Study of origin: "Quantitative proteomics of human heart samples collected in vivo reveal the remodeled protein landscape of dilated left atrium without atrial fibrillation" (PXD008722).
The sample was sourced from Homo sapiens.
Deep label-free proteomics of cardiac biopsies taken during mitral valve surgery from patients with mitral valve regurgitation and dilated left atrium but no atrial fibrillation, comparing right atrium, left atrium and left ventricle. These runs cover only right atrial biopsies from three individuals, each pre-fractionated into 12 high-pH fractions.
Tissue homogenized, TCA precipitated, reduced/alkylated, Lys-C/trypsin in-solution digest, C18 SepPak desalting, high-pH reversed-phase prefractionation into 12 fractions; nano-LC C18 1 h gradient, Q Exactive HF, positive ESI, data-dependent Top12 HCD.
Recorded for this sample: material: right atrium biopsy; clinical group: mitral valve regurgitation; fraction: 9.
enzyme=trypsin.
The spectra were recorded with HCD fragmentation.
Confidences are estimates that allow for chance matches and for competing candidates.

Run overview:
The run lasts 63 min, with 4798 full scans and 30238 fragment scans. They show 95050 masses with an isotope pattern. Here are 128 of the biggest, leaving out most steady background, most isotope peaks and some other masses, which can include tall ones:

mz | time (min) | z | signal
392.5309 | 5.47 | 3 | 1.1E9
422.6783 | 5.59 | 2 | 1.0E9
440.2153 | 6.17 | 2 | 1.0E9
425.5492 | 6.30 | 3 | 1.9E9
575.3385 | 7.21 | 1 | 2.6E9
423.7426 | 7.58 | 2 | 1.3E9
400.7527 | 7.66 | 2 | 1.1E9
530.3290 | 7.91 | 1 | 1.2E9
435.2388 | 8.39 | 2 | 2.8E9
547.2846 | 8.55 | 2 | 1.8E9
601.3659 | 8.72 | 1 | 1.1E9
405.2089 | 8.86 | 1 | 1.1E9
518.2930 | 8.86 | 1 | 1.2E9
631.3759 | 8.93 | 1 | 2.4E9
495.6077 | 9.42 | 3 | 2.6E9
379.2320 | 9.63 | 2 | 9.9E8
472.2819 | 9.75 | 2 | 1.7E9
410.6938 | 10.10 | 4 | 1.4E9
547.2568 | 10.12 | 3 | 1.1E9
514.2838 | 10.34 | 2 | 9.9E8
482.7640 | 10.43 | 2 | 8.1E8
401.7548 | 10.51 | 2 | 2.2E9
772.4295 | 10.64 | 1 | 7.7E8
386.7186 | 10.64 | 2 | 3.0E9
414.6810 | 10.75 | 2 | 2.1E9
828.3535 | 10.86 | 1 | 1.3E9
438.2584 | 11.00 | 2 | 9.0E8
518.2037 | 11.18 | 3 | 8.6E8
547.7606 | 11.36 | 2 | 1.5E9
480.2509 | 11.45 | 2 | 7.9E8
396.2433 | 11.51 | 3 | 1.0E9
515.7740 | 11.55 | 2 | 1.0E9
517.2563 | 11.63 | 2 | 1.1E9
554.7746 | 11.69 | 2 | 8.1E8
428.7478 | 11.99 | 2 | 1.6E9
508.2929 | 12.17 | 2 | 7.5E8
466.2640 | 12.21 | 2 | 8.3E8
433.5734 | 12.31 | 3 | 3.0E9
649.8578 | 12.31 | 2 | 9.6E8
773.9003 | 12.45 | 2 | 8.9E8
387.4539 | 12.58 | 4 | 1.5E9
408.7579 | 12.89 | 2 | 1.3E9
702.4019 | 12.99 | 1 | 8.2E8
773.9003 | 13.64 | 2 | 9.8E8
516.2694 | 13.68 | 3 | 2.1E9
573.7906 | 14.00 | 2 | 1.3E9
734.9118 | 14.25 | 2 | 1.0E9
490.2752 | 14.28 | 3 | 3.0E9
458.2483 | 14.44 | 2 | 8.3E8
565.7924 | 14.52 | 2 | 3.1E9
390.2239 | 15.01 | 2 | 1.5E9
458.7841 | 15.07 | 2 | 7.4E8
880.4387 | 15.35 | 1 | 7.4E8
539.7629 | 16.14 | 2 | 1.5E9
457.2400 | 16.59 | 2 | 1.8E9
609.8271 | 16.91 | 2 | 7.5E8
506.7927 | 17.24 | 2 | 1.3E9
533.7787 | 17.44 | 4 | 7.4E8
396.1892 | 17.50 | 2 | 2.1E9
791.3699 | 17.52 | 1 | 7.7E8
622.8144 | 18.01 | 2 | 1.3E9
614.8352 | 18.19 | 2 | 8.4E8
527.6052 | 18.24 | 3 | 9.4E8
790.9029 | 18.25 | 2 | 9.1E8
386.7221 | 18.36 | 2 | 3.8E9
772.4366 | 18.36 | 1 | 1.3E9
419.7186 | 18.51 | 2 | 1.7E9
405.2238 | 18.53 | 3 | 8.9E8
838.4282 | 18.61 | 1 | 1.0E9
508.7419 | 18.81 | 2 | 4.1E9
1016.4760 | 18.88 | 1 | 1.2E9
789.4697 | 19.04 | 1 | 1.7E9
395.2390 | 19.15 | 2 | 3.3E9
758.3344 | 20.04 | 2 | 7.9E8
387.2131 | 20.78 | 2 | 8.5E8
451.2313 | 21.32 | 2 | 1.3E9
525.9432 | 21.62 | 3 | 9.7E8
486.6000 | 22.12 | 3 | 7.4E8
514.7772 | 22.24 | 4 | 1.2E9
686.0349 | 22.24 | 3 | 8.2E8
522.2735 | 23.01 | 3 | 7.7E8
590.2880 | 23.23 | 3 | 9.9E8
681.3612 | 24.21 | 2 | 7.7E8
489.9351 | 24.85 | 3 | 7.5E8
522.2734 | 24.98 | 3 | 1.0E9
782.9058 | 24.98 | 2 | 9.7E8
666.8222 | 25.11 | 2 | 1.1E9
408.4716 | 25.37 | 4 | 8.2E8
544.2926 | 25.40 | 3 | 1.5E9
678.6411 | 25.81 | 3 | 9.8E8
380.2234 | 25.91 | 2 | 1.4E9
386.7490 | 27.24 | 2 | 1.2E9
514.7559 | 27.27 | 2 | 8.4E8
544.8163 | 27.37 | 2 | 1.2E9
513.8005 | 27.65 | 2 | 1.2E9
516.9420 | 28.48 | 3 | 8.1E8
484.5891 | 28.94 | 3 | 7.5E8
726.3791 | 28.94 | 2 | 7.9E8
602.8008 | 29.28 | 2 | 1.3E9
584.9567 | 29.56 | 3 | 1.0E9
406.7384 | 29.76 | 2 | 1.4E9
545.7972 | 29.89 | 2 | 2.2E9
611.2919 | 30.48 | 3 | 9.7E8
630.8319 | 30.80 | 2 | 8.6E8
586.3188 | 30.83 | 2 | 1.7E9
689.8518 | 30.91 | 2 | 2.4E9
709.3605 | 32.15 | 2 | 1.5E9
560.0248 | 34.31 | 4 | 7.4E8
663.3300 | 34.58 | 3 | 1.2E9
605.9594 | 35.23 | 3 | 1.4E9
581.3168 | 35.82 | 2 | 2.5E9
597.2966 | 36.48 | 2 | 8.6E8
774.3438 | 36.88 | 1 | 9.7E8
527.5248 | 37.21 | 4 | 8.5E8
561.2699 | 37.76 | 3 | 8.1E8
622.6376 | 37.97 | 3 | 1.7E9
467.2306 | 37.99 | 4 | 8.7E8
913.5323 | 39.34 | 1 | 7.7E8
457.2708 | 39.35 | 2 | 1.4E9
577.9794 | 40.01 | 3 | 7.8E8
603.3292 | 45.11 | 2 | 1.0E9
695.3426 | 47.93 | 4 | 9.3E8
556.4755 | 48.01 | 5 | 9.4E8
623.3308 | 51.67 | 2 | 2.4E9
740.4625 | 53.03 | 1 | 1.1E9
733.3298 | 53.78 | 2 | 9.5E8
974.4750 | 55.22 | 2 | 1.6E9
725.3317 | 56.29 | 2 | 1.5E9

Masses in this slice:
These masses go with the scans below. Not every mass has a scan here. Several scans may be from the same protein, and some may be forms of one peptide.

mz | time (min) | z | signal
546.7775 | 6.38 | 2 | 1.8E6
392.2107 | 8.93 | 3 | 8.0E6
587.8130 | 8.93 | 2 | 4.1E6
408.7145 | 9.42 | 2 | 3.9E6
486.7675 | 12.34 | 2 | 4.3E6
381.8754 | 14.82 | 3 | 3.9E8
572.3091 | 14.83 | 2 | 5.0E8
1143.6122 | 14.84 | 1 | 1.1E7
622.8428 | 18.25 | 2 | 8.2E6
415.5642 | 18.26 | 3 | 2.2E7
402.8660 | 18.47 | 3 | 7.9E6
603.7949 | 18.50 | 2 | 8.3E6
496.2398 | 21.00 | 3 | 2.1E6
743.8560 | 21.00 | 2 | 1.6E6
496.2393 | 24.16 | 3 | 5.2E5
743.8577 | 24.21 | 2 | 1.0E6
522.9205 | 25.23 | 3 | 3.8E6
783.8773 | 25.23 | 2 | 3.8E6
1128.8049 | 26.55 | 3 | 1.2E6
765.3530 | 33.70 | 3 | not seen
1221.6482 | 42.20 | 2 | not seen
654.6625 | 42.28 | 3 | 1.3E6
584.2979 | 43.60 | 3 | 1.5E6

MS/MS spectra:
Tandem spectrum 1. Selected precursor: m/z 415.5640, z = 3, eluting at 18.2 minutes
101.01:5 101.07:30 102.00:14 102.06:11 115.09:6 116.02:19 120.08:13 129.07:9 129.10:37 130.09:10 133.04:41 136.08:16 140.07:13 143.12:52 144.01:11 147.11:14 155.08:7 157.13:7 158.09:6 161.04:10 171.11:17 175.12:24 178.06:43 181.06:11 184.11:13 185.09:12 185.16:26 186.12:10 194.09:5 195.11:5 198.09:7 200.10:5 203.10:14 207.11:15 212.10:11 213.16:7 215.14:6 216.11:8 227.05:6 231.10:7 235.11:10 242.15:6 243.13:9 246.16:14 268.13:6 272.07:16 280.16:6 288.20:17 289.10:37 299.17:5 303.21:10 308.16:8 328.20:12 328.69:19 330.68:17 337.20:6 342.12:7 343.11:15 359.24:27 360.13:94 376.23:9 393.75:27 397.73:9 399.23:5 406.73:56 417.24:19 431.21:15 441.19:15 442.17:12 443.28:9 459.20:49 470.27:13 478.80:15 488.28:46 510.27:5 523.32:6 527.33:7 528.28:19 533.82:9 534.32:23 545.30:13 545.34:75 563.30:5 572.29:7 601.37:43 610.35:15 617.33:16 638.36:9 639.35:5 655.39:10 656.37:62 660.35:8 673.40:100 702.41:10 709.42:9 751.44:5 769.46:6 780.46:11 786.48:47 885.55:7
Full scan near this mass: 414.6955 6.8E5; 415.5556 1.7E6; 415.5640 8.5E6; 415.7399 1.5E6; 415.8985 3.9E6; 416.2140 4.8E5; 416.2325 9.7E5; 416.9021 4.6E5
Peaks accounted for: y1 +K at 147.11, y2 +R at 303.21, y4 +EL at 545.34, y5 +Q at 673.40, y5^2 at 337.20, y6 +I at 786.48, y6^2 at 393.75, y7 +V at 885.55, y7^2 at 443.28, y8^2 +A at 478.80, b2 +C(cam)Q at 289.10, b3 +A at 360.13, b4 +V at 459.20, b5 +I at 572.29, y1-H2O at 129.10, y1-NH3 at 130.09, y4-H2O at 527.33, y5-H2O at 655.39, y5-NH3 at 656.37, y5-H2O^2 at 328.20, y5-NH3^2 at 328.69, y6-NH3 at 769.46, y9-H2O^2 at 533.82, y9-NH3^2 at 534.32, b2-NH3 at 272.07, b3-H2O at 342.12, b3-NH3 at 343.11, b4-H2O at 441.19, b4-NH3 at 442.17, a1 at 133.04, a4 at 431.21, internal AV-CO at 143.12, internal AV at 171.11, internal VI-CO at 185.16, internal QA at 200.10, internal VI at 213.16, internal EL-CO at 215.14, internal IQ at 242.15, internal EL at 243.13, internal QAV at 299.17, internal ELR at 399.23, Q immonium at 101.07, E immonium at 102.06
Suggested sequence: C(cam)QAVIQELRK 99%

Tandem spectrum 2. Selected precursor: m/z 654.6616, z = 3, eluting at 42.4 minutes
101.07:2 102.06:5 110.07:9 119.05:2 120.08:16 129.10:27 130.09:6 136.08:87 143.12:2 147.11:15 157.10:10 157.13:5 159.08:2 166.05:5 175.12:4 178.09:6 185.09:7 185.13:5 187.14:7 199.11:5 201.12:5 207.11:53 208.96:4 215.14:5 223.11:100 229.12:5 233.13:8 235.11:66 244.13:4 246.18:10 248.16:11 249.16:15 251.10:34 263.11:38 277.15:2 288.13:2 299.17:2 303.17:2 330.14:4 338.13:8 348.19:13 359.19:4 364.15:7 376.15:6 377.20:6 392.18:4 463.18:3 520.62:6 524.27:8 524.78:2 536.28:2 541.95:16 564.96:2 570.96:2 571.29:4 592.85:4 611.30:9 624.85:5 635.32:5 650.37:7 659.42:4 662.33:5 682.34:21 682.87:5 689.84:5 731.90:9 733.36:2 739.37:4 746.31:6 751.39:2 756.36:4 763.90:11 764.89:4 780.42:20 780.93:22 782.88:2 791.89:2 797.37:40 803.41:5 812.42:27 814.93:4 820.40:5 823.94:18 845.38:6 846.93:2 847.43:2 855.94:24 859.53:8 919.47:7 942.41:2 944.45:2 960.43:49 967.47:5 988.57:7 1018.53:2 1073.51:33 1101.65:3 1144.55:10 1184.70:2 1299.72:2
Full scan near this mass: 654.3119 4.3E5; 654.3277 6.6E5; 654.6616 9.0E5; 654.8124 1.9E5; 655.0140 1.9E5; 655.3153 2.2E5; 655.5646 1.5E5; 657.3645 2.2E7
Peaks accounted for: y1 +K at 147.11, y2 +V at 246.18, y5 +RKE at 659.42, y7 +SI at 859.53, y8 +E at 988.57, y9 +L at 1101.65, y10^2 +M(ox) at 624.85, y12^2 +YD at 763.90, y13^2 +P at 812.42, y13^3 at 541.95, y14^2 +S at 855.94, y14^3 at 570.96, b2 +SY at 251.10, b3 +S at 338.13, y1-H2O at 129.10, y1-NH3 at 130.09, y10-CH4SO at 1184.70, y10-CH4SO^2 at 592.85, y11-CH4SO at 1299.72, y12-CH4SO^2 at 731.90, y13-CH4SO^2 at 780.42, y13-H2O^2 at 803.41, y14-CH4SO^2 at 823.94, y14-H2O^2 at 846.93, y14-NH3^2 at 847.43, a2 at 223.11, internal PYD at 376.15, internal SPYD at 463.18, E immonium at 102.06, Y immonium at 136.08, y14^3 isotope at 571.29, y13-CH4SO^2 isotope at 780.93
Suggested sequence: SYSPYDM(ox)LESIRKEVK picked at isotope +1 99%

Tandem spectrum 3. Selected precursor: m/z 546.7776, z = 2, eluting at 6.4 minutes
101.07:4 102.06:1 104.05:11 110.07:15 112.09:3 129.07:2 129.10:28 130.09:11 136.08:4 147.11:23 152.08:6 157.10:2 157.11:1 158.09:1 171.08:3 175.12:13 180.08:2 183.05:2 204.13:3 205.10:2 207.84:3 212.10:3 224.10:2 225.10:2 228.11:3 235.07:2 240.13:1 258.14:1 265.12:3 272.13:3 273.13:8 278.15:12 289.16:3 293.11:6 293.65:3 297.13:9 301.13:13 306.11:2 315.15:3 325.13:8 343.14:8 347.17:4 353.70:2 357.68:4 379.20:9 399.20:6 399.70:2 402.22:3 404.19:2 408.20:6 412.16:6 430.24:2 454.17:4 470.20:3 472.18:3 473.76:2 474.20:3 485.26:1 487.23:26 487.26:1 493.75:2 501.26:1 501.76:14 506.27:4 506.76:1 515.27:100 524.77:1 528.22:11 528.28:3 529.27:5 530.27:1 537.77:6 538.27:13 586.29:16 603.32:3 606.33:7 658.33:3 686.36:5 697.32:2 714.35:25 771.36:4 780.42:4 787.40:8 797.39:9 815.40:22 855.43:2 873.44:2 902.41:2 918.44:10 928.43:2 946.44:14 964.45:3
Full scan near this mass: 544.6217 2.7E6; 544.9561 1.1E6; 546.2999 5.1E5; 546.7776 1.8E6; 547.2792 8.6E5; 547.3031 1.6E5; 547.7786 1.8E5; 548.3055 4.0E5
Peaks accounted for: y1 +K at 147.11, y2 +M at 278.15, y3 +T at 379.20, y5 +VQ at 606.33, b5 at 487.23, b6 +V at 586.29, b6^2 at 293.65, b7 +Q at 714.35, b7^2 at 357.68, b8 +T at 815.40, b8^2 at 408.20, b9 +M at 946.44, y1-H2O at 129.10, y1-NH3 at 130.09, b5-NH3 at 470.20, b7-NH3 at 697.32, b8-H2O at 797.39, b8-H2O^2 at 399.20, b9-H2O at 928.43, a7 at 686.36, a8 at 787.40, a9 at 918.44, p-H2O^2 at 537.77, p-NH3^2 at 538.27, Q immonium at 101.07, M immonium at 104.05, R-NH3 immonium at 112.09
Suggested sequence: RASGDVQTMK 99%

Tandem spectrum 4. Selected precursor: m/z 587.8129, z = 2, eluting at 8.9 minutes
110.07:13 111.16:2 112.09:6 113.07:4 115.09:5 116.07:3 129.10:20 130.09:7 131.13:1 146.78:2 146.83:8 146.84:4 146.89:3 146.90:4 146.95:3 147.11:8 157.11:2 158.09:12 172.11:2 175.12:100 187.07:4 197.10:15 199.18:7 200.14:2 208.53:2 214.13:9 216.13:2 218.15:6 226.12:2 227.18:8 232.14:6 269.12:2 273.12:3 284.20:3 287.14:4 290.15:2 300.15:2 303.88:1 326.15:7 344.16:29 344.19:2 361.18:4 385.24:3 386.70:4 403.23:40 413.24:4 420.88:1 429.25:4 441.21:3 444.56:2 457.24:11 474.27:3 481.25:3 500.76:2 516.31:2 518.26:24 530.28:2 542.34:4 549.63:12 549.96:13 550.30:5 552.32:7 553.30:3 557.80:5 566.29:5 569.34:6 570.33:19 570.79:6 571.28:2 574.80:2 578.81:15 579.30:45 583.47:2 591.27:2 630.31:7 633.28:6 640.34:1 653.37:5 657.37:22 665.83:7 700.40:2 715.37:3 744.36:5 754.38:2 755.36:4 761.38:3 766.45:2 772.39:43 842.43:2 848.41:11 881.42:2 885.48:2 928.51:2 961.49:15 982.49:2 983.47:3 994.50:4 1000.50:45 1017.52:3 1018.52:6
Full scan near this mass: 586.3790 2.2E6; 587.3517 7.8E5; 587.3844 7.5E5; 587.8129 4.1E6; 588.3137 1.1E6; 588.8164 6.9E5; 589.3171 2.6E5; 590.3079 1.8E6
Peaks accounted for: y1 +R at 175.12, y2 +D at 290.15, y3 +I at 403.23, y4 +D at 518.26, y5 +D at 633.28, y6 +K at 761.38, y7 +S at 848.41, y8 +L at 961.49, y8^2 at 481.25, b2 +GR at 214.13, b5 +LSK at 542.34, b6 +D at 657.37, b7 +D at 772.39, b7^2 at 386.70, b8 +I at 885.48, b9 +D at 1000.50, b9^2 at 500.76, y1-H2O at 157.11, y1-NH3 at 158.09, y2-NH3 at 273.12, y9-H2O^2 at 550.30, b2-NH3 at 197.10, b6-NH3 at 640.34, b7-H2O at 754.38, b7-NH3 at 755.36, b9-H2O at 982.49, b9-NH3 at 983.47, p-H2O^2 at 578.81, p-NH3^2 at 579.30, internal SK at 216.13, R-NH3 immonium at 112.09
Suggested sequence: GRLSKDDIDR 99%

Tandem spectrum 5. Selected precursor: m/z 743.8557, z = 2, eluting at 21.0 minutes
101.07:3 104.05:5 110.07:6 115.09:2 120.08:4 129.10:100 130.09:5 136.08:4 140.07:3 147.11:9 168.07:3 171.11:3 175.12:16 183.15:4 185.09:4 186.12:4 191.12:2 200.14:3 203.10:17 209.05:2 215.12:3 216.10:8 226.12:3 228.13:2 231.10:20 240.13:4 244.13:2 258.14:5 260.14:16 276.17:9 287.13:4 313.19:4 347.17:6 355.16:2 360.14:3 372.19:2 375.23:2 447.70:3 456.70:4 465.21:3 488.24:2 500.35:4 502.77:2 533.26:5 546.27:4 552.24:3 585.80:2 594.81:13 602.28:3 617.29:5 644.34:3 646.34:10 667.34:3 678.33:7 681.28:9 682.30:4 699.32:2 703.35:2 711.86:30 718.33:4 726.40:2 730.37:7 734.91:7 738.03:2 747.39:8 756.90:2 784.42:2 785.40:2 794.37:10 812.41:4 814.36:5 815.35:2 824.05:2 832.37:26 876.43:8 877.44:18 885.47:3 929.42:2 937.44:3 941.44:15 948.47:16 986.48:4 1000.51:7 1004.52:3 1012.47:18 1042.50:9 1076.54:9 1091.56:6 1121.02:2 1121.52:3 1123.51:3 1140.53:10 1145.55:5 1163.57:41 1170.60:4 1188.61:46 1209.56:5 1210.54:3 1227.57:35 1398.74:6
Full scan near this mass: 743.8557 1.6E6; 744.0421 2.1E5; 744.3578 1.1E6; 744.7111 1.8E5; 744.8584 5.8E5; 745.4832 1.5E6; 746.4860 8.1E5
Peaks accounted for: y1 +R at 175.12, y2 +T at 276.17, y4 +M(ox)E at 552.24, y5 +E at 681.28, y6 +I at 794.37, y7 +F at 941.44, y8 +A at 1012.47, y9 +Q at 1140.53, y10 +S at 1227.57, y11^2 +K at 678.33, b2 +MK at 260.14, b3 +S at 347.17, b5 +QA at 546.27, y4-CH4SO at 488.24, y5-CH4SO at 617.29, y6-CH4SO at 730.37, y7-CH4SO at 877.44, y8-CH4SO at 948.47, y9-CH4SO at 1076.54, y9-NH3 at 1123.51, y10-CH4SO at 1163.57, y10-H2O at 1209.56, y10-NH3 at 1210.54, y11-CH4SO^2 at 646.34, p-CH4SO^2 at 711.86, internal SQA at 287.13, Q immonium at 101.07, M immonium at 104.05, F immonium at 120.08
Suggested sequence: MKSQAFIEM(ox)ETR 99%

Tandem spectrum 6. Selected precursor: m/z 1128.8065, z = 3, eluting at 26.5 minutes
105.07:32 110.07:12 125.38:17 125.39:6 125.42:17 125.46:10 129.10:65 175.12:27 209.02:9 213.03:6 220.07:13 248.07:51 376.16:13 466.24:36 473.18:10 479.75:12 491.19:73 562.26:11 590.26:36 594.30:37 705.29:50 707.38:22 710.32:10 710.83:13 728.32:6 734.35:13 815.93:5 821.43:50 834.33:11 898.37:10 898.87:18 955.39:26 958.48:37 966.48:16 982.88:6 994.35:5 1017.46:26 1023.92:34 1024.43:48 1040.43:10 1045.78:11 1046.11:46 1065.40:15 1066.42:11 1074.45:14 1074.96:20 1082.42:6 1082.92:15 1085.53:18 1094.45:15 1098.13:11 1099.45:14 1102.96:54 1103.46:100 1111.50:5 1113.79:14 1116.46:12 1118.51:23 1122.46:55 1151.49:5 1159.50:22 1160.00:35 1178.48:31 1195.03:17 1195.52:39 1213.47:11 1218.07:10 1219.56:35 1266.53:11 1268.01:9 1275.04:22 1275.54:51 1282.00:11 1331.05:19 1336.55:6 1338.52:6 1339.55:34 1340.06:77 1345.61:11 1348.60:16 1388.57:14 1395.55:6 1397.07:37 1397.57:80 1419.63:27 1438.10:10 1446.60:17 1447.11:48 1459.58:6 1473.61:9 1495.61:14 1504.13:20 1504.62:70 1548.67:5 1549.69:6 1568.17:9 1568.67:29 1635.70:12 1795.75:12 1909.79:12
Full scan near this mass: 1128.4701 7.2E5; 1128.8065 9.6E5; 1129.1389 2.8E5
Peaks accounted for: y1 +R at 175.12, y4 +GSF at 466.24, y5 +Q at 594.30, y6 +I at 707.38, y7 +N at 821.43, y8 +H at 958.48, y8^2 at 479.75, y9 +C(cam) at 1118.51, y10 +T at 1219.56, y11 +E at 1348.60, y12 +A at 1419.63, y12^2 at 710.32, y13 +E at 1548.67, y14 +S at 1635.70, y15 +C(cam) at 1795.75, y15^2 at 898.37, y16 +N at 1909.79, y16^2 at 955.39, y17^2 +H at 1023.92, y18^2 +T at 1074.45, y19^2 +G at 1102.96, y20^2 +L at 1159.50, y21^2 +A at 1195.03, y22^2 +C(cam) at 1275.04, y24^2 +DE at 1397.07, y25^2 +V at 1446.60, y26^2 +D at 1504.13, y27^2 +K at 1568.17, y27^3 at 1045.78, b2 +SC(cam) at 248.07, b3 +K at 376.16, b4 +D at 491.19, b5 +V at 590.26, b6 +D at 705.29, b7 +E at 834.33, b8 +C(cam) at 994.35, b9 +A at 1065.40, b10 +L at 1178.48, b12 +GT at 1336.55, b13 +H at 1473.61, b19^2 at 1082.42, b23^2 at 1338.52, y19-NH3^2 at 1094.45, y22-NH3^2 at 1266.53, y23-NH3^2 at 1331.05, y24-NH3^2 at 1388.57, y25-NH3^2 at 1438.10, y26-NH3^2 at 1495.61, b4-H2O at 473.18, a2 at 220.07, a5 at 562.26, p-NH3^3 at 1122.46, H immonium at 110.07, y12^2 isotope at 710.83, y15^2 isotope at 898.87, y17^2 isotope at 1024.43, y27^3 isotope at 1046.11, y18^2 isotope at 1074.96, b19^2 isotope at 1082.92, y19^2 isotope at 1103.46, y20^2 isotope at 1160.00, y21^2 isotope at 1195.52, y22^2 isotope at 1275.54, y24^2 isotope at 1397.57, y25^2 isotope at 1447.11, y26^2 isotope at 1504.62, y27^2 isotope at 1568.67
Suggested sequence: SC(cam)KDVDEC(cam)ALGTHNC(cam)SEAETC(cam)HNIQGSFR picked at isotope +2 99%

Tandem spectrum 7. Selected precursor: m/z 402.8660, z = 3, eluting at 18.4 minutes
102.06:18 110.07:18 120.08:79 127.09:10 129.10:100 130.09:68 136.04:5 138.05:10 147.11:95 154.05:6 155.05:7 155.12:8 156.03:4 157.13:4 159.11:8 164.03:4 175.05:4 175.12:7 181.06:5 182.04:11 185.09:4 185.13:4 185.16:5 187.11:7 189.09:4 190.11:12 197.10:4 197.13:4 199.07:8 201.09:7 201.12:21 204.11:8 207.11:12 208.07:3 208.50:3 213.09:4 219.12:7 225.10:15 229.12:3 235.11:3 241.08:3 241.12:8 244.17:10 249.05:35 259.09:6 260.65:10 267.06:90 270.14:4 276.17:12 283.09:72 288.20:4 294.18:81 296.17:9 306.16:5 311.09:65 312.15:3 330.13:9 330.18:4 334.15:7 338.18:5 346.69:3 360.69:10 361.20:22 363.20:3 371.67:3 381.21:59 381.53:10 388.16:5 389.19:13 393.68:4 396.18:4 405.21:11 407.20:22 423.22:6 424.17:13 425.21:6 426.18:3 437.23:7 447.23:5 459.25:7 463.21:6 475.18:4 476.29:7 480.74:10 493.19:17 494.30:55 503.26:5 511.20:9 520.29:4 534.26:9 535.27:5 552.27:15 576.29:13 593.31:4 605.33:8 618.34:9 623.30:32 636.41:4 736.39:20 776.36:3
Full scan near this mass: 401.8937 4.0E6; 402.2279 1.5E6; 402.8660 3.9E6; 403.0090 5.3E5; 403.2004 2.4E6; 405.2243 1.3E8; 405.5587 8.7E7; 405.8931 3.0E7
Peaks accounted for: y1 +K at 147.11, y2 +F at 294.18, y3 +E at 423.22, y4 +E at 552.27, y5 +A at 623.30, y5^2 at 312.15, y6 +L at 736.39, y7^2 +H at 437.23, y8^2 +S at 480.74, y1-H2O at 129.10, y1-NH3 at 130.09, y2-H2O at 276.17, y3-H2O at 405.21, y4-H2O at 534.26, b3-CH4SO at 270.14, b4-CH4SO at 407.20, b5-CH4SO at 520.29, a2 at 219.12, p-CH4SO^3 at 381.53, internal AEE at 330.13, internal SHL at 338.18, E immonium at 102.06, H immonium at 110.07, F immonium at 120.08
Suggested sequence: M(ox)VSHLAEEFK 99%

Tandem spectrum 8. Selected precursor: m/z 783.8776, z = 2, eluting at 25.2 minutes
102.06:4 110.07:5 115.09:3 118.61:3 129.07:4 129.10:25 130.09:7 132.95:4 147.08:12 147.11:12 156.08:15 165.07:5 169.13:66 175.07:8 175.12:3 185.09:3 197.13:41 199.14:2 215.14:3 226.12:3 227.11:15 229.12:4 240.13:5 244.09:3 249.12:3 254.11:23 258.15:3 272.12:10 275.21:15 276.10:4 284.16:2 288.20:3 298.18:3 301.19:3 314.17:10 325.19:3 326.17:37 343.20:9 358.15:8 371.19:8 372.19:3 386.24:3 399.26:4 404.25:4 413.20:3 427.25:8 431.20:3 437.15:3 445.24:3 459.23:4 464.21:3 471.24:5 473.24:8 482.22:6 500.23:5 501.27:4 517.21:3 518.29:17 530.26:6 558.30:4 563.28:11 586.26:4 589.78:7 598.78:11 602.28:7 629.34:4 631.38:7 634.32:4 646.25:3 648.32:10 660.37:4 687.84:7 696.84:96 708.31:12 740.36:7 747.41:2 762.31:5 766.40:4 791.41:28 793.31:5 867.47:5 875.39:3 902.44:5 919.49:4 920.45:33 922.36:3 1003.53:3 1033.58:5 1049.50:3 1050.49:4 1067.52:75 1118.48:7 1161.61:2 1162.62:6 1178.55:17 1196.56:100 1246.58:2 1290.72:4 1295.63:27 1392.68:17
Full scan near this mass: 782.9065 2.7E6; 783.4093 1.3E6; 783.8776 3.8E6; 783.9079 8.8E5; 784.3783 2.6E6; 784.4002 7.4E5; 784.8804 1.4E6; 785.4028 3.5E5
Peaks accounted for: y1 +K at 147.11, y2 +K at 275.21, y3 +E at 404.25, y4 +N at 518.29, y5 +I at 631.38, y6 +C(cam) at 791.41, y7 +E at 920.45, y8 +F at 1067.52, y9 +E at 1196.56, y9^2 at 598.78, y10 +V at 1295.63, y10^2 at 648.32, y11 +P at 1392.68, y11^2 at 696.84, y12^2 +S at 740.36, b2 +SS at 175.07, b3 +P at 272.12, b4 +V at 371.19, b5 +E at 500.23, y1-H2O at 129.10, y1-NH3 at 130.09, y3-H2O at 386.24, y4-NH3 at 501.27, y7-H2O at 902.44, y8-H2O at 1049.50, y8-NH3 at 1050.49, y9-H2O at 1178.55, y9-H2O^2 at 589.78, y11-H2O^2 at 687.84, b3-H2O at 254.11, b5-H2O at 482.22, a2 at 147.08, a4 at 343.20, internal PV-CO at 169.13, internal SP at 185.09, internal PV at 197.13, internal VE at 229.12, internal EK-H2O at 240.13, internal NE at 244.09, internal EK at 258.15, internal SPV at 284.16, internal PVE at 326.17, internal NEK at 372.19, internal SPVE at 413.20, internal FEC(cam) at 437.15, internal PVEF at 473.24, internal EC(cam)IN at 517.21, internal PVEFE at 602.28, internal PVEFEC(cam) at 762.31, E immonium at 102.06
Suggested sequence: SSPVEFEC(cam)INEKK 99%

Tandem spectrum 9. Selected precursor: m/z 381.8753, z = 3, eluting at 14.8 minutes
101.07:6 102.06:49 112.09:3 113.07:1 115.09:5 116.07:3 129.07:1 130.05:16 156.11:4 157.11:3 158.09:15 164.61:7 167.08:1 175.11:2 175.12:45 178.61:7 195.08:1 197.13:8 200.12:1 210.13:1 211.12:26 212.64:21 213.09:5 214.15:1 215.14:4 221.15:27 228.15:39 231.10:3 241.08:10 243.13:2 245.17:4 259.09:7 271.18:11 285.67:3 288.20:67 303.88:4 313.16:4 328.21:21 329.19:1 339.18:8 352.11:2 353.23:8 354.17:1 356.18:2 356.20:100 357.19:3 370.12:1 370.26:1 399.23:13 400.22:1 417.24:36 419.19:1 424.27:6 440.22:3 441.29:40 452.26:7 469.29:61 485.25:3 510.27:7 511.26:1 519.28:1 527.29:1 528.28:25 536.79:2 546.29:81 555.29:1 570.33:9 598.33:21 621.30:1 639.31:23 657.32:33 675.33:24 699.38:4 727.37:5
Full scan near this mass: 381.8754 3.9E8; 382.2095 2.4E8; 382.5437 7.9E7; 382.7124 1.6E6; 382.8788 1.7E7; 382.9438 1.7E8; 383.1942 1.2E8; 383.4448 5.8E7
Peaks accounted for: y1 +R at 175.12, y2 +L at 288.20, y3 +E at 417.24, y4 +E at 546.29, y5 +E at 675.33, y8^2 +RQL at 536.79, b2 +AR at 228.15, b3 +Q at 356.20, b3^2 at 178.61, b4 +L at 469.29, b5 +E at 598.33, b6 +E at 727.37, y1-H2O at 157.11, y1-NH3 at 158.09, y2-NH3 at 271.18, y3-H2O at 399.23, y3-NH3 at 400.22, y3-H2O^2 at 200.12, y4-H2O at 528.28, y5-H2O at 657.32, b2-H2O at 210.13, b2-NH3 at 211.12, b3-NH3 at 339.18, b4-NH3 at 452.26, a3 at 328.21, a4 at 441.29, a5 at 570.33, a6 at 699.38, internal LE-CO at 215.14, internal EE-CO at 231.10, internal EE-H2O at 241.08, internal LE at 243.13, internal EE at 259.09, internal RQLE at 527.29, Q immonium at 101.07, E immonium at 102.06, R-NH3 immonium at 112.09
Suggested sequence: ARQLEEELR 99%

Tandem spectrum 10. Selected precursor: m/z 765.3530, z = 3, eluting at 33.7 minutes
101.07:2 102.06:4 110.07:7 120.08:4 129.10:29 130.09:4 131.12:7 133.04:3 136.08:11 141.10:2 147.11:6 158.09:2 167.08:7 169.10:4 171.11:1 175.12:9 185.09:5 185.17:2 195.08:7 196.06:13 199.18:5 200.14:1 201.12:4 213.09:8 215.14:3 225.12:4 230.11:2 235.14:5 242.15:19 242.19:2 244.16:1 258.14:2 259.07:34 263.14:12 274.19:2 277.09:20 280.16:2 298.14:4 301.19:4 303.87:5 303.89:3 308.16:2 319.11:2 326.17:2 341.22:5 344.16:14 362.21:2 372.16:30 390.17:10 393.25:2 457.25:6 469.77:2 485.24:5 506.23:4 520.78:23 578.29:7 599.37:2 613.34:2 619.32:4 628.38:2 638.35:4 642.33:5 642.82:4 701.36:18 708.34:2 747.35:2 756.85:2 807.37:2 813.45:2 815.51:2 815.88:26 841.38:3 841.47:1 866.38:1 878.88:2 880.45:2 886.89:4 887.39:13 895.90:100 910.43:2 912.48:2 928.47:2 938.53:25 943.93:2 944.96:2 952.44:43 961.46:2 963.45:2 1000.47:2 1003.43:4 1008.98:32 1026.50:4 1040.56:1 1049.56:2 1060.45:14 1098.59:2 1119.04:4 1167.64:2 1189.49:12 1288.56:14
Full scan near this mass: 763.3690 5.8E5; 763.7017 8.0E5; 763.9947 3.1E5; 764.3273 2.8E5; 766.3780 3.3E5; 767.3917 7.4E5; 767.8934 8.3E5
Peaks accounted for: y1 +R at 175.12, y5 at 642.33, y8 +LRE at 1040.56, y8^2 at 520.78, y9^2 +D at 578.29, y10^2 +E at 642.82, y11^2 +M at 708.34, y13^2 +TN at 815.88, y14^2 +C(cam) at 895.90, y15^2 +I at 952.44, y16^2 +L at 1008.98, b2 +EM(ox) at 277.09, b3 +L at 390.17, y1-NH3 at 158.09, y12-NH3^2 at 756.85, y13-NH3^2 at 807.37, y14-H2O^2 at 886.89, y14-NH3^2 at 887.39, y15-NH3^2 at 943.93, y16-NH3^2 at 1000.47, b2-CH4SO at 213.09, b2-H2O at 259.07, b3-CH4SO at 326.17, b3-H2O at 372.16, b4-H2O at 485.24, b10-CH4SO at 1189.49, a1 at 102.06, internal QT at 230.11, Q immonium at 101.07, H immonium at 110.07, C(cam) immonium at 133.04
Suggested sequence: EM(ox)LIC(cam)TNMEDLREQTHTR picked at isotope +1 99%

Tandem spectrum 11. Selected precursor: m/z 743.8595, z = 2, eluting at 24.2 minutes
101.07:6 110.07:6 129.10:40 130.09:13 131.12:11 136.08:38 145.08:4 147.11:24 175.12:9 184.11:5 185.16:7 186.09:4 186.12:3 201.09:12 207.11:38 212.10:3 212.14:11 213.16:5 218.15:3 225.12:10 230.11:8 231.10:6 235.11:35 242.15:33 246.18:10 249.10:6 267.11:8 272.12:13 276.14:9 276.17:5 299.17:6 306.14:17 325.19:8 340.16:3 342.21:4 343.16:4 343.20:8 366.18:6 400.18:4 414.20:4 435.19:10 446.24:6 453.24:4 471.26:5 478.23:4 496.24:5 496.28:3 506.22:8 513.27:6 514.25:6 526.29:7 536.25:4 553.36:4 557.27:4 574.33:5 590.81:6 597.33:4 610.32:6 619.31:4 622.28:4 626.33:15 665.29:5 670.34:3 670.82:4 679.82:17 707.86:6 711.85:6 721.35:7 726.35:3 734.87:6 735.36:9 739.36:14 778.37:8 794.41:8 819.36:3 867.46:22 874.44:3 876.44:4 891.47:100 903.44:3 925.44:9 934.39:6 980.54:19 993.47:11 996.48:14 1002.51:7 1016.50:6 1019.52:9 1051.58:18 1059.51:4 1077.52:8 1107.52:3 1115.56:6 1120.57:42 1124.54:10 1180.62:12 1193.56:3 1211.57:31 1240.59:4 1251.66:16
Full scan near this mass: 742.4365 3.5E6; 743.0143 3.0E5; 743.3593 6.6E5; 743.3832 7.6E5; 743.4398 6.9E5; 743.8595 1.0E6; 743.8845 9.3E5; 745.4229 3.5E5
Peaks accounted for: y1 +R at 175.12, y2 +T at 276.17, y4 +ME at 536.25, y5 +E at 665.29, y6 +I at 778.37, y7 +F at 925.44, y8 +A at 996.48, y9 +Q at 1124.54, y10 +S at 1211.57, y11^2 +K at 670.34, b2 +M(ox)K at 276.14, y9-NH3 at 1107.52, y10-H2O at 1193.56, b2-CH4SO at 212.14, b3-CH4SO at 299.17, p-CH4SO^2 at 711.85, Q immonium at 101.07
Suggested sequence: M(ox)KSQAFIEMETR 90%
Probably co-isolated: AYAEALKENSYVK (2+, m/z 743.38): y1 at 147.11, b2 at 235.11, y2 at 246.18, b3 at 306.14, b4 at 435.19, y4 at 496.28, b5 at 506.22, y5 at 610.32, b6 at 619.31, y6 at 739.36, y7 at 867.46, b8 at 876.44, y8 at 980.54, y9 at 1051.58, b10 at 1077.52, y10 at 1180.62, b11 at 1240.59, y11 at 1251.66

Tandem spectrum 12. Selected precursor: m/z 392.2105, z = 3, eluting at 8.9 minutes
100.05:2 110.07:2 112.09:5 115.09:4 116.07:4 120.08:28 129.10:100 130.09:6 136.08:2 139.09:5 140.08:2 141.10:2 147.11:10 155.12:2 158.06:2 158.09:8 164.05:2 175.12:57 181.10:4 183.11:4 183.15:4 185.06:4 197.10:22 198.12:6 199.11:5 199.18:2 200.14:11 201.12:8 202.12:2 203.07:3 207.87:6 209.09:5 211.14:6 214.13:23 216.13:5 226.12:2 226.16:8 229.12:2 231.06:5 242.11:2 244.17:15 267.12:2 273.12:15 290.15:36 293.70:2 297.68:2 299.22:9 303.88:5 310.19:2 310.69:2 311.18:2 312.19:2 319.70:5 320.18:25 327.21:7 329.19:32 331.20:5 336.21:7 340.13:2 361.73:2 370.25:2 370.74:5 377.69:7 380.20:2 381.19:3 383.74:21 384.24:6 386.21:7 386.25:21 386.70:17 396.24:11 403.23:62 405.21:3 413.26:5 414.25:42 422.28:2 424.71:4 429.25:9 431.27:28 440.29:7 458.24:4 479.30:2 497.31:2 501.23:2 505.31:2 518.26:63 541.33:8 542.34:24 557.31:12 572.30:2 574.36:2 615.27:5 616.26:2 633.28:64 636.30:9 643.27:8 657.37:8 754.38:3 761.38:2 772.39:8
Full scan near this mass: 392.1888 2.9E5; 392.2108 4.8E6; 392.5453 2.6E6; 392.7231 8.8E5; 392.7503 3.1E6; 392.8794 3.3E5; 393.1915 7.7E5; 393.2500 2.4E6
The same neutral mass as scan 4, in a different charge state and at about the same time. Shared peaks include that scan's b7, b7^2, y1, y2, y3, y4, y5 and y6.
Peaks accounted for: y1 +R at 175.12, y2 +D at 290.15, y3 +I at 403.23, y3^2 at 202.12, y4 +D at 518.26, y5 +D at 633.28, y6 +K at 761.38, y6^2 at 381.19, y7^2 +S at 424.71, b2 +GR at 214.13, b3 +L at 327.21, b4 +S at 414.25, b5 +K at 542.34, b6 +D at 657.37, b6^2 at 329.19, b7 +D at 772.39, b7^2 at 386.70, y1-NH3 at 158.09, y2-NH3 at 273.12, y4-NH3 at 501.23, y5-H2O at 615.27, y5-NH3 at 616.26, b2-NH3 at 197.10, b3-NH3 at 310.19, b4-H2O at 396.24, b6-H2O^2 at 320.18, b7-H2O at 754.38, b7-H2O^2 at 377.69, a3 at 299.22, a4 at 386.25, p-H2O^3 at 386.21, internal LS-H2O at 183.11, internal SK-H2O at 198.12, internal LS at 201.12, internal DD-CO at 203.07, internal SK at 216.13, internal DI at 229.12, internal DD at 231.06, R-NH3 immonium at 112.09
Suggested sequence: GRLSKDDIDR 99%

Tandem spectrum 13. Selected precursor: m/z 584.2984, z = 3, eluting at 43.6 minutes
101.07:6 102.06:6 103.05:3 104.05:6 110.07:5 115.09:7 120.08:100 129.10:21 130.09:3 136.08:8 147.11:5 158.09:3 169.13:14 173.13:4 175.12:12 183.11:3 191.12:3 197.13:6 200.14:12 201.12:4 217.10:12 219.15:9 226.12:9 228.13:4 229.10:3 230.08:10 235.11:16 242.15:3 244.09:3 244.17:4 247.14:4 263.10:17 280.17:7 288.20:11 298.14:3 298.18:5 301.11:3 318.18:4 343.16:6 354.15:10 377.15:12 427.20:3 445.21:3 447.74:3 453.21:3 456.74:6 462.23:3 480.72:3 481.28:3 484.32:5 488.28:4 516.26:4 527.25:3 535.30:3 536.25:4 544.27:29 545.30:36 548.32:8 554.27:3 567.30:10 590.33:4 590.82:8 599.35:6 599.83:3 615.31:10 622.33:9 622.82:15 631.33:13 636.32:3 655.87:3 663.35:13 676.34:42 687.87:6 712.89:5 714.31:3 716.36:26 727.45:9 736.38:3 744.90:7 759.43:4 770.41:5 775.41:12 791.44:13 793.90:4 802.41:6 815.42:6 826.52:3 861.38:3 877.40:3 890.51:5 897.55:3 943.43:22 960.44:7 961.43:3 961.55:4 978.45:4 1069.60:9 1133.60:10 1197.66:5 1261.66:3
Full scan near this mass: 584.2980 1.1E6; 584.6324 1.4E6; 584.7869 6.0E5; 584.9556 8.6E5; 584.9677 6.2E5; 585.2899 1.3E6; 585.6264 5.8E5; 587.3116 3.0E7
Peaks accounted for: y1 +R at 175.12, y2 +L at 288.20, y4 +LM(ox) at 548.32, y5 +D at 663.35, y6 +K at 791.44, y7 +V at 890.51, y8 +A at 961.55, y8^2 at 481.28, y10 +GD at 1133.60, y10^2 at 567.30, y11 +Q at 1261.66, y11^2 at 631.33, y12^2 +I at 687.87, y13^2 +N at 744.90, y14^2 +D at 802.41, b2 +FD at 263.10, b3 +N at 377.15, b8 at 861.38, b9 +V at 960.44, y1-NH3 at 158.09, y4-CH4SO at 484.32, y5-CH4SO at 599.35, y6-CH4SO at 727.45, y7-CH4SO at 826.52, y8-CH4SO at 897.55, y10-CH4SO at 1069.60, y10-CH4SO^2 at 535.30, y11-CH4SO at 1197.66, y11-H2O^2 at 622.33, y11-NH3^2 at 622.82, y12-CH4SO^2 at 655.87, y13-CH4SO^2 at 712.89, y13-NH3^2 at 736.38, y14-CH4SO^2 at 770.41, y14-NH3^2 at 793.90, b10-NH3^2 at 536.25, a2 at 235.11, internal NI-CO at 200.14, internal NI at 228.13, internal DN at 230.08, internal IQ at 242.15, internal GDA at 244.09, internal QGD at 301.11, internal DNI at 343.16, Q immonium at 101.07, M immonium at 104.05, F immonium at 120.08
Suggested sequence: FDNIQGDAVKDLM(ox)LR 99%
Probably co-isolated: VFDKESNGTVMGAELR (3+, m/z 584.96): b2 at 247.14, y4 at 488.28, y5 at 545.30, y6 at 676.34, y7 at 775.41, b9 at 978.45

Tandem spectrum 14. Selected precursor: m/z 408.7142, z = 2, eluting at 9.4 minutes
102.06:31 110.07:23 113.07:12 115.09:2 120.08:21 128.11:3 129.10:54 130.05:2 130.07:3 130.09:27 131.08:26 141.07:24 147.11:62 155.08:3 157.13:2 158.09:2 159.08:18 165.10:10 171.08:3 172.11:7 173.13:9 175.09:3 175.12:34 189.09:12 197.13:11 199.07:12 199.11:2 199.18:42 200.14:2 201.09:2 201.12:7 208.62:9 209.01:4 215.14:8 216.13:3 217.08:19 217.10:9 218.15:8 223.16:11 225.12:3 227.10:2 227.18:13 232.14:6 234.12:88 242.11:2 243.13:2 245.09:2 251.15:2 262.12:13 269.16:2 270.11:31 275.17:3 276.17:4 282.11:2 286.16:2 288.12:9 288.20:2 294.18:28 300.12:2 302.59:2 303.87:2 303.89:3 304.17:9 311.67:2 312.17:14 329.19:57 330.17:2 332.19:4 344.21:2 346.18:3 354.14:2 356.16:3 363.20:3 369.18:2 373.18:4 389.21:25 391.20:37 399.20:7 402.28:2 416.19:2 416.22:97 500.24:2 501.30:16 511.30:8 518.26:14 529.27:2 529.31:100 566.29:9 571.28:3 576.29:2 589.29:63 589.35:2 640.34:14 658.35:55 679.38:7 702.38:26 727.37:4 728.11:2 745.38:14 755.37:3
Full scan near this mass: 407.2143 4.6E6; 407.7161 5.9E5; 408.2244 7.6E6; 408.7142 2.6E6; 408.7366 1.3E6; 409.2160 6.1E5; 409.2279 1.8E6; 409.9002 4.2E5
Peaks accounted for: y1 +R at 175.12, y2 +G at 232.14, y3 +P at 329.19, y4 +S at 416.22, y4^2 at 208.62, y5 +L at 529.31, y6 +E at 658.35, y7 +S at 745.38, b2 +AS at 159.08, b3 +E at 288.12, y1-NH3 at 158.09, y3-NH3 at 312.17, y4-NH3 at 399.20, y5-H2O at 511.30, y6-H2O at 640.34, y7-H2O at 727.37, b2-H2O at 141.07, b3-H2O at 270.11, a2 at 131.08, internal SPG at 242.11, internal SEL at 330.17, E immonium at 102.06
Suggested sequence: ASELSPGR 99%

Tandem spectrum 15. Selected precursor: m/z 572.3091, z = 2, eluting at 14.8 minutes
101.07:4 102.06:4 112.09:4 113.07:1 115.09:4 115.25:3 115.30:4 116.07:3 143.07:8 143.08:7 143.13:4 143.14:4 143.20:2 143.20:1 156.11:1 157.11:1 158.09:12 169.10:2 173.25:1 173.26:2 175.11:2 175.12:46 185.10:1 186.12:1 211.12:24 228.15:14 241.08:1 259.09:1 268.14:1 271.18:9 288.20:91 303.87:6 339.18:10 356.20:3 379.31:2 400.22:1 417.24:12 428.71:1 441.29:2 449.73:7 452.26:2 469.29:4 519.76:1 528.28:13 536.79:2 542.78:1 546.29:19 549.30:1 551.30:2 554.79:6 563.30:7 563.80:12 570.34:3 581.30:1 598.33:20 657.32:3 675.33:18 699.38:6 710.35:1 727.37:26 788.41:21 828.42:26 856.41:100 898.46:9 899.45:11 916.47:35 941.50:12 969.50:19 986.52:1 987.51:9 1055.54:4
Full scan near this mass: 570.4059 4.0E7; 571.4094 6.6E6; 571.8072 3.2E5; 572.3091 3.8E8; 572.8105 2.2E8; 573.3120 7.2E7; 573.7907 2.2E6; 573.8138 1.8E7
The same neutral mass as scan 9, in a different charge state and at about the same time. The peaks in common include scan 9's b5, b6, y1, y2, y3, y4, y5 and y8^2.
Peaks accounted for: y1 +R at 175.12, y2 +L at 288.20, y3 +E at 417.24, y4 +E at 546.29, y5 +E at 675.33, y6 +L at 788.41, y7 +Q at 916.47, y8^2 +R at 536.79, b2 +AR at 228.15, b3 +Q at 356.20, b4 +L at 469.29, b5 +E at 598.33, b6 +E at 727.37, b7 +E at 856.41, b7^2 at 428.71, b8 +L at 969.50, y1-H2O at 157.11, y1-NH3 at 158.09, y2-NH3 at 271.18, y3-NH3 at 400.22, y4-H2O at 528.28, y5-H2O at 657.32, y7-H2O at 898.46, y7-NH3 at 899.45, y7-H2O^2 at 449.73, y8-NH3 at 1055.54, b2-NH3 at 211.12, b3-NH3 at 339.18, b4-NH3 at 452.26, b5-NH3 at 581.30, b6-NH3 at 710.35, a4 at 441.29, a5 at 570.34, a6 at 699.38, a7 at 828.42, a8 at 941.50, p-H2O^2 at 563.30, p-NH3^2 at 563.80, internal EE-H2O at 241.08, internal EE at 259.09, Q immonium at 101.07, E immonium at 102.06, R-NH3 immonium at 112.09
Suggested sequence: ARQLEEELR 99%

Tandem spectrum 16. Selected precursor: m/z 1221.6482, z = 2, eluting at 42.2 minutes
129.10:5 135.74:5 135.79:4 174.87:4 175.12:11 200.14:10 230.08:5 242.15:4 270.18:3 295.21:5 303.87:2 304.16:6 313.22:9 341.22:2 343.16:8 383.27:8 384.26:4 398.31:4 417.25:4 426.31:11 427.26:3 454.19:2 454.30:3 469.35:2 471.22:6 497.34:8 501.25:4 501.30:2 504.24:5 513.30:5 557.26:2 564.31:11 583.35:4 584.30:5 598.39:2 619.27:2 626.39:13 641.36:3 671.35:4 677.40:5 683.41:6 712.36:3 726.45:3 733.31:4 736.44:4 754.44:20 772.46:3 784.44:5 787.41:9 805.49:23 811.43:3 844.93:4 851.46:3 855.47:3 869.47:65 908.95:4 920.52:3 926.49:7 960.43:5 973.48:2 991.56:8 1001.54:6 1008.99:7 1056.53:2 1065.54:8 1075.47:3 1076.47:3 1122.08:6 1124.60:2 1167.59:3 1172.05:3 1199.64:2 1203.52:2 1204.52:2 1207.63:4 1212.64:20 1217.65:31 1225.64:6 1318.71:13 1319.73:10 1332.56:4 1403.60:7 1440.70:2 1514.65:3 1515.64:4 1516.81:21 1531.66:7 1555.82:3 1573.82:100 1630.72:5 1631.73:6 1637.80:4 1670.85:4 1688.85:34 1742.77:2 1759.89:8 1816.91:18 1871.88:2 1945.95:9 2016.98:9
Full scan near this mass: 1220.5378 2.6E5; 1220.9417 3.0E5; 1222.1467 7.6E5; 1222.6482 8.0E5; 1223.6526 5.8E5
Peaks accounted for: y1 +R at 175.12, y2 +E at 304.16, y3 +L at 417.25, y4 +F at 564.31, y5 +I at 677.40, y6 +K at 805.49, y7 +D at 920.52, y8 +A at 991.56, y10 +PE at 1217.65, y13 +PTT at 1516.81, y14 +G at 1573.82, y14^2 at 787.41, y15 +N(deam) at 1688.85, y15^2 at 844.93, y16 +A at 1759.89, y17 +G at 1816.91, y18 +E at 1945.95, y18^2 at 973.48, y19 +A at 2016.98, y19^2 at 1008.99, y20^2 +I at 1065.54, y21^2 +I at 1122.08, b2 +AK at 200.14, b3 +I at 313.22, b4 +I at 426.31, b5 +A at 497.34, b6 +E at 626.39, b7 +G at 683.41, b8 +A at 754.44, b9 +N(deam) at 869.47, b10 +G at 926.49, b12 +PT at 1124.60, b13 +T at 1225.64, b17 at 1637.80, y10-H2O at 1199.64, y14-H2O at 1555.82, y15-H2O at 1670.85, y20-H2O^2 at 1056.53, b3-H2O at 295.21, b8-H2O at 736.44, b9-H2O at 851.46, b13-H2O at 1207.63, a4 at 398.31, a5 at 469.35, a6 at 598.39, a8 at 726.45, p-H2O^2 at 1212.64, internal IIAE at 427.26
Suggested sequence: AKIIAEGAN(deam)GPTTPEADKIFLER 99%

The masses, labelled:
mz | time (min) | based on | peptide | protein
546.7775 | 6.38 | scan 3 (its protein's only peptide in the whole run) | RASGDVQTMK | DENND4C (rests on one peptide)
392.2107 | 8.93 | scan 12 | GRLSKDDIDR | HSPA2
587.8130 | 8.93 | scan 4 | GRLSKDDIDR | HSPA2
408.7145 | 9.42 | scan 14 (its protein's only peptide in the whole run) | ASELSPGR | FLAD1 (rests on one peptide)
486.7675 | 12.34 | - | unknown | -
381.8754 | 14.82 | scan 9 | ARQLEEELR | TPM2 (or a close relative)
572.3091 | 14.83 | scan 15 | ARQLEEELR | TPM2 (or a close relative)
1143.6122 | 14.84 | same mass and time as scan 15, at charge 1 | ARQLEEELR | TPM2 (or a close relative)
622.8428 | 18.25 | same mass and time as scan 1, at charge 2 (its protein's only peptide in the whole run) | C(cam)QAVIQELRK | CMC4 (rests on one peptide)
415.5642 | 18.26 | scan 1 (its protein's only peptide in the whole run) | C(cam)QAVIQELRK | CMC4 (rests on one peptide)
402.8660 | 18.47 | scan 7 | M(ox)VSHLAEEFK | HSPA2
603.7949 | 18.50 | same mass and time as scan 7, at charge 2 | M(ox)VSHLAEEFK | HSPA2
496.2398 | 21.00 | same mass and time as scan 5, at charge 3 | MKSQAFIEM(ox)ETR | MATR3
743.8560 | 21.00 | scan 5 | MKSQAFIEM(ox)ETR | MATR3
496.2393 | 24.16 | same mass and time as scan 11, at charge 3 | M(ox)KSQAFIEMETR | MATR3
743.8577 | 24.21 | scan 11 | M(ox)KSQAFIEMETR | MATR3
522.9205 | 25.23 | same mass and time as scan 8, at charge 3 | SSPVEFEC(cam)INEKK | CPNE3
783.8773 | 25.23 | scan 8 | SSPVEFEC(cam)INEKK | CPNE3
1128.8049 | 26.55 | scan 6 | SC(cam)KDVDEC(cam)ALGTHNC(cam)SEAETC(cam)HNIQGSFR picked at isotope +2 | FBLN2
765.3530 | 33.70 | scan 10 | EM(ox)LIC(cam)TNMEDLREQTHTR picked at isotope +1 | SEPTIN10
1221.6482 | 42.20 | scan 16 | AKIIAEGAN(deam)GPTTPEADKIFLER | GLUD1 (or a close relative)
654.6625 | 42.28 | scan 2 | SYSPYDM(ox)LESIRKEVK picked at isotope +1 | ANXA2 (or a close relative)
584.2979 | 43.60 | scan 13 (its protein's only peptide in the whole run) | FDNIQGDAVKDLM(ox)LR | TRAPPC12 (rests on one peptide)

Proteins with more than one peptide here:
- Scans 4, 7 and 12: 2 peptides of Heat shock-related 70 kDa protein 2 (HSPA2, P54652). These scans cover residues 240-249 and 511-520 of its 639 residues.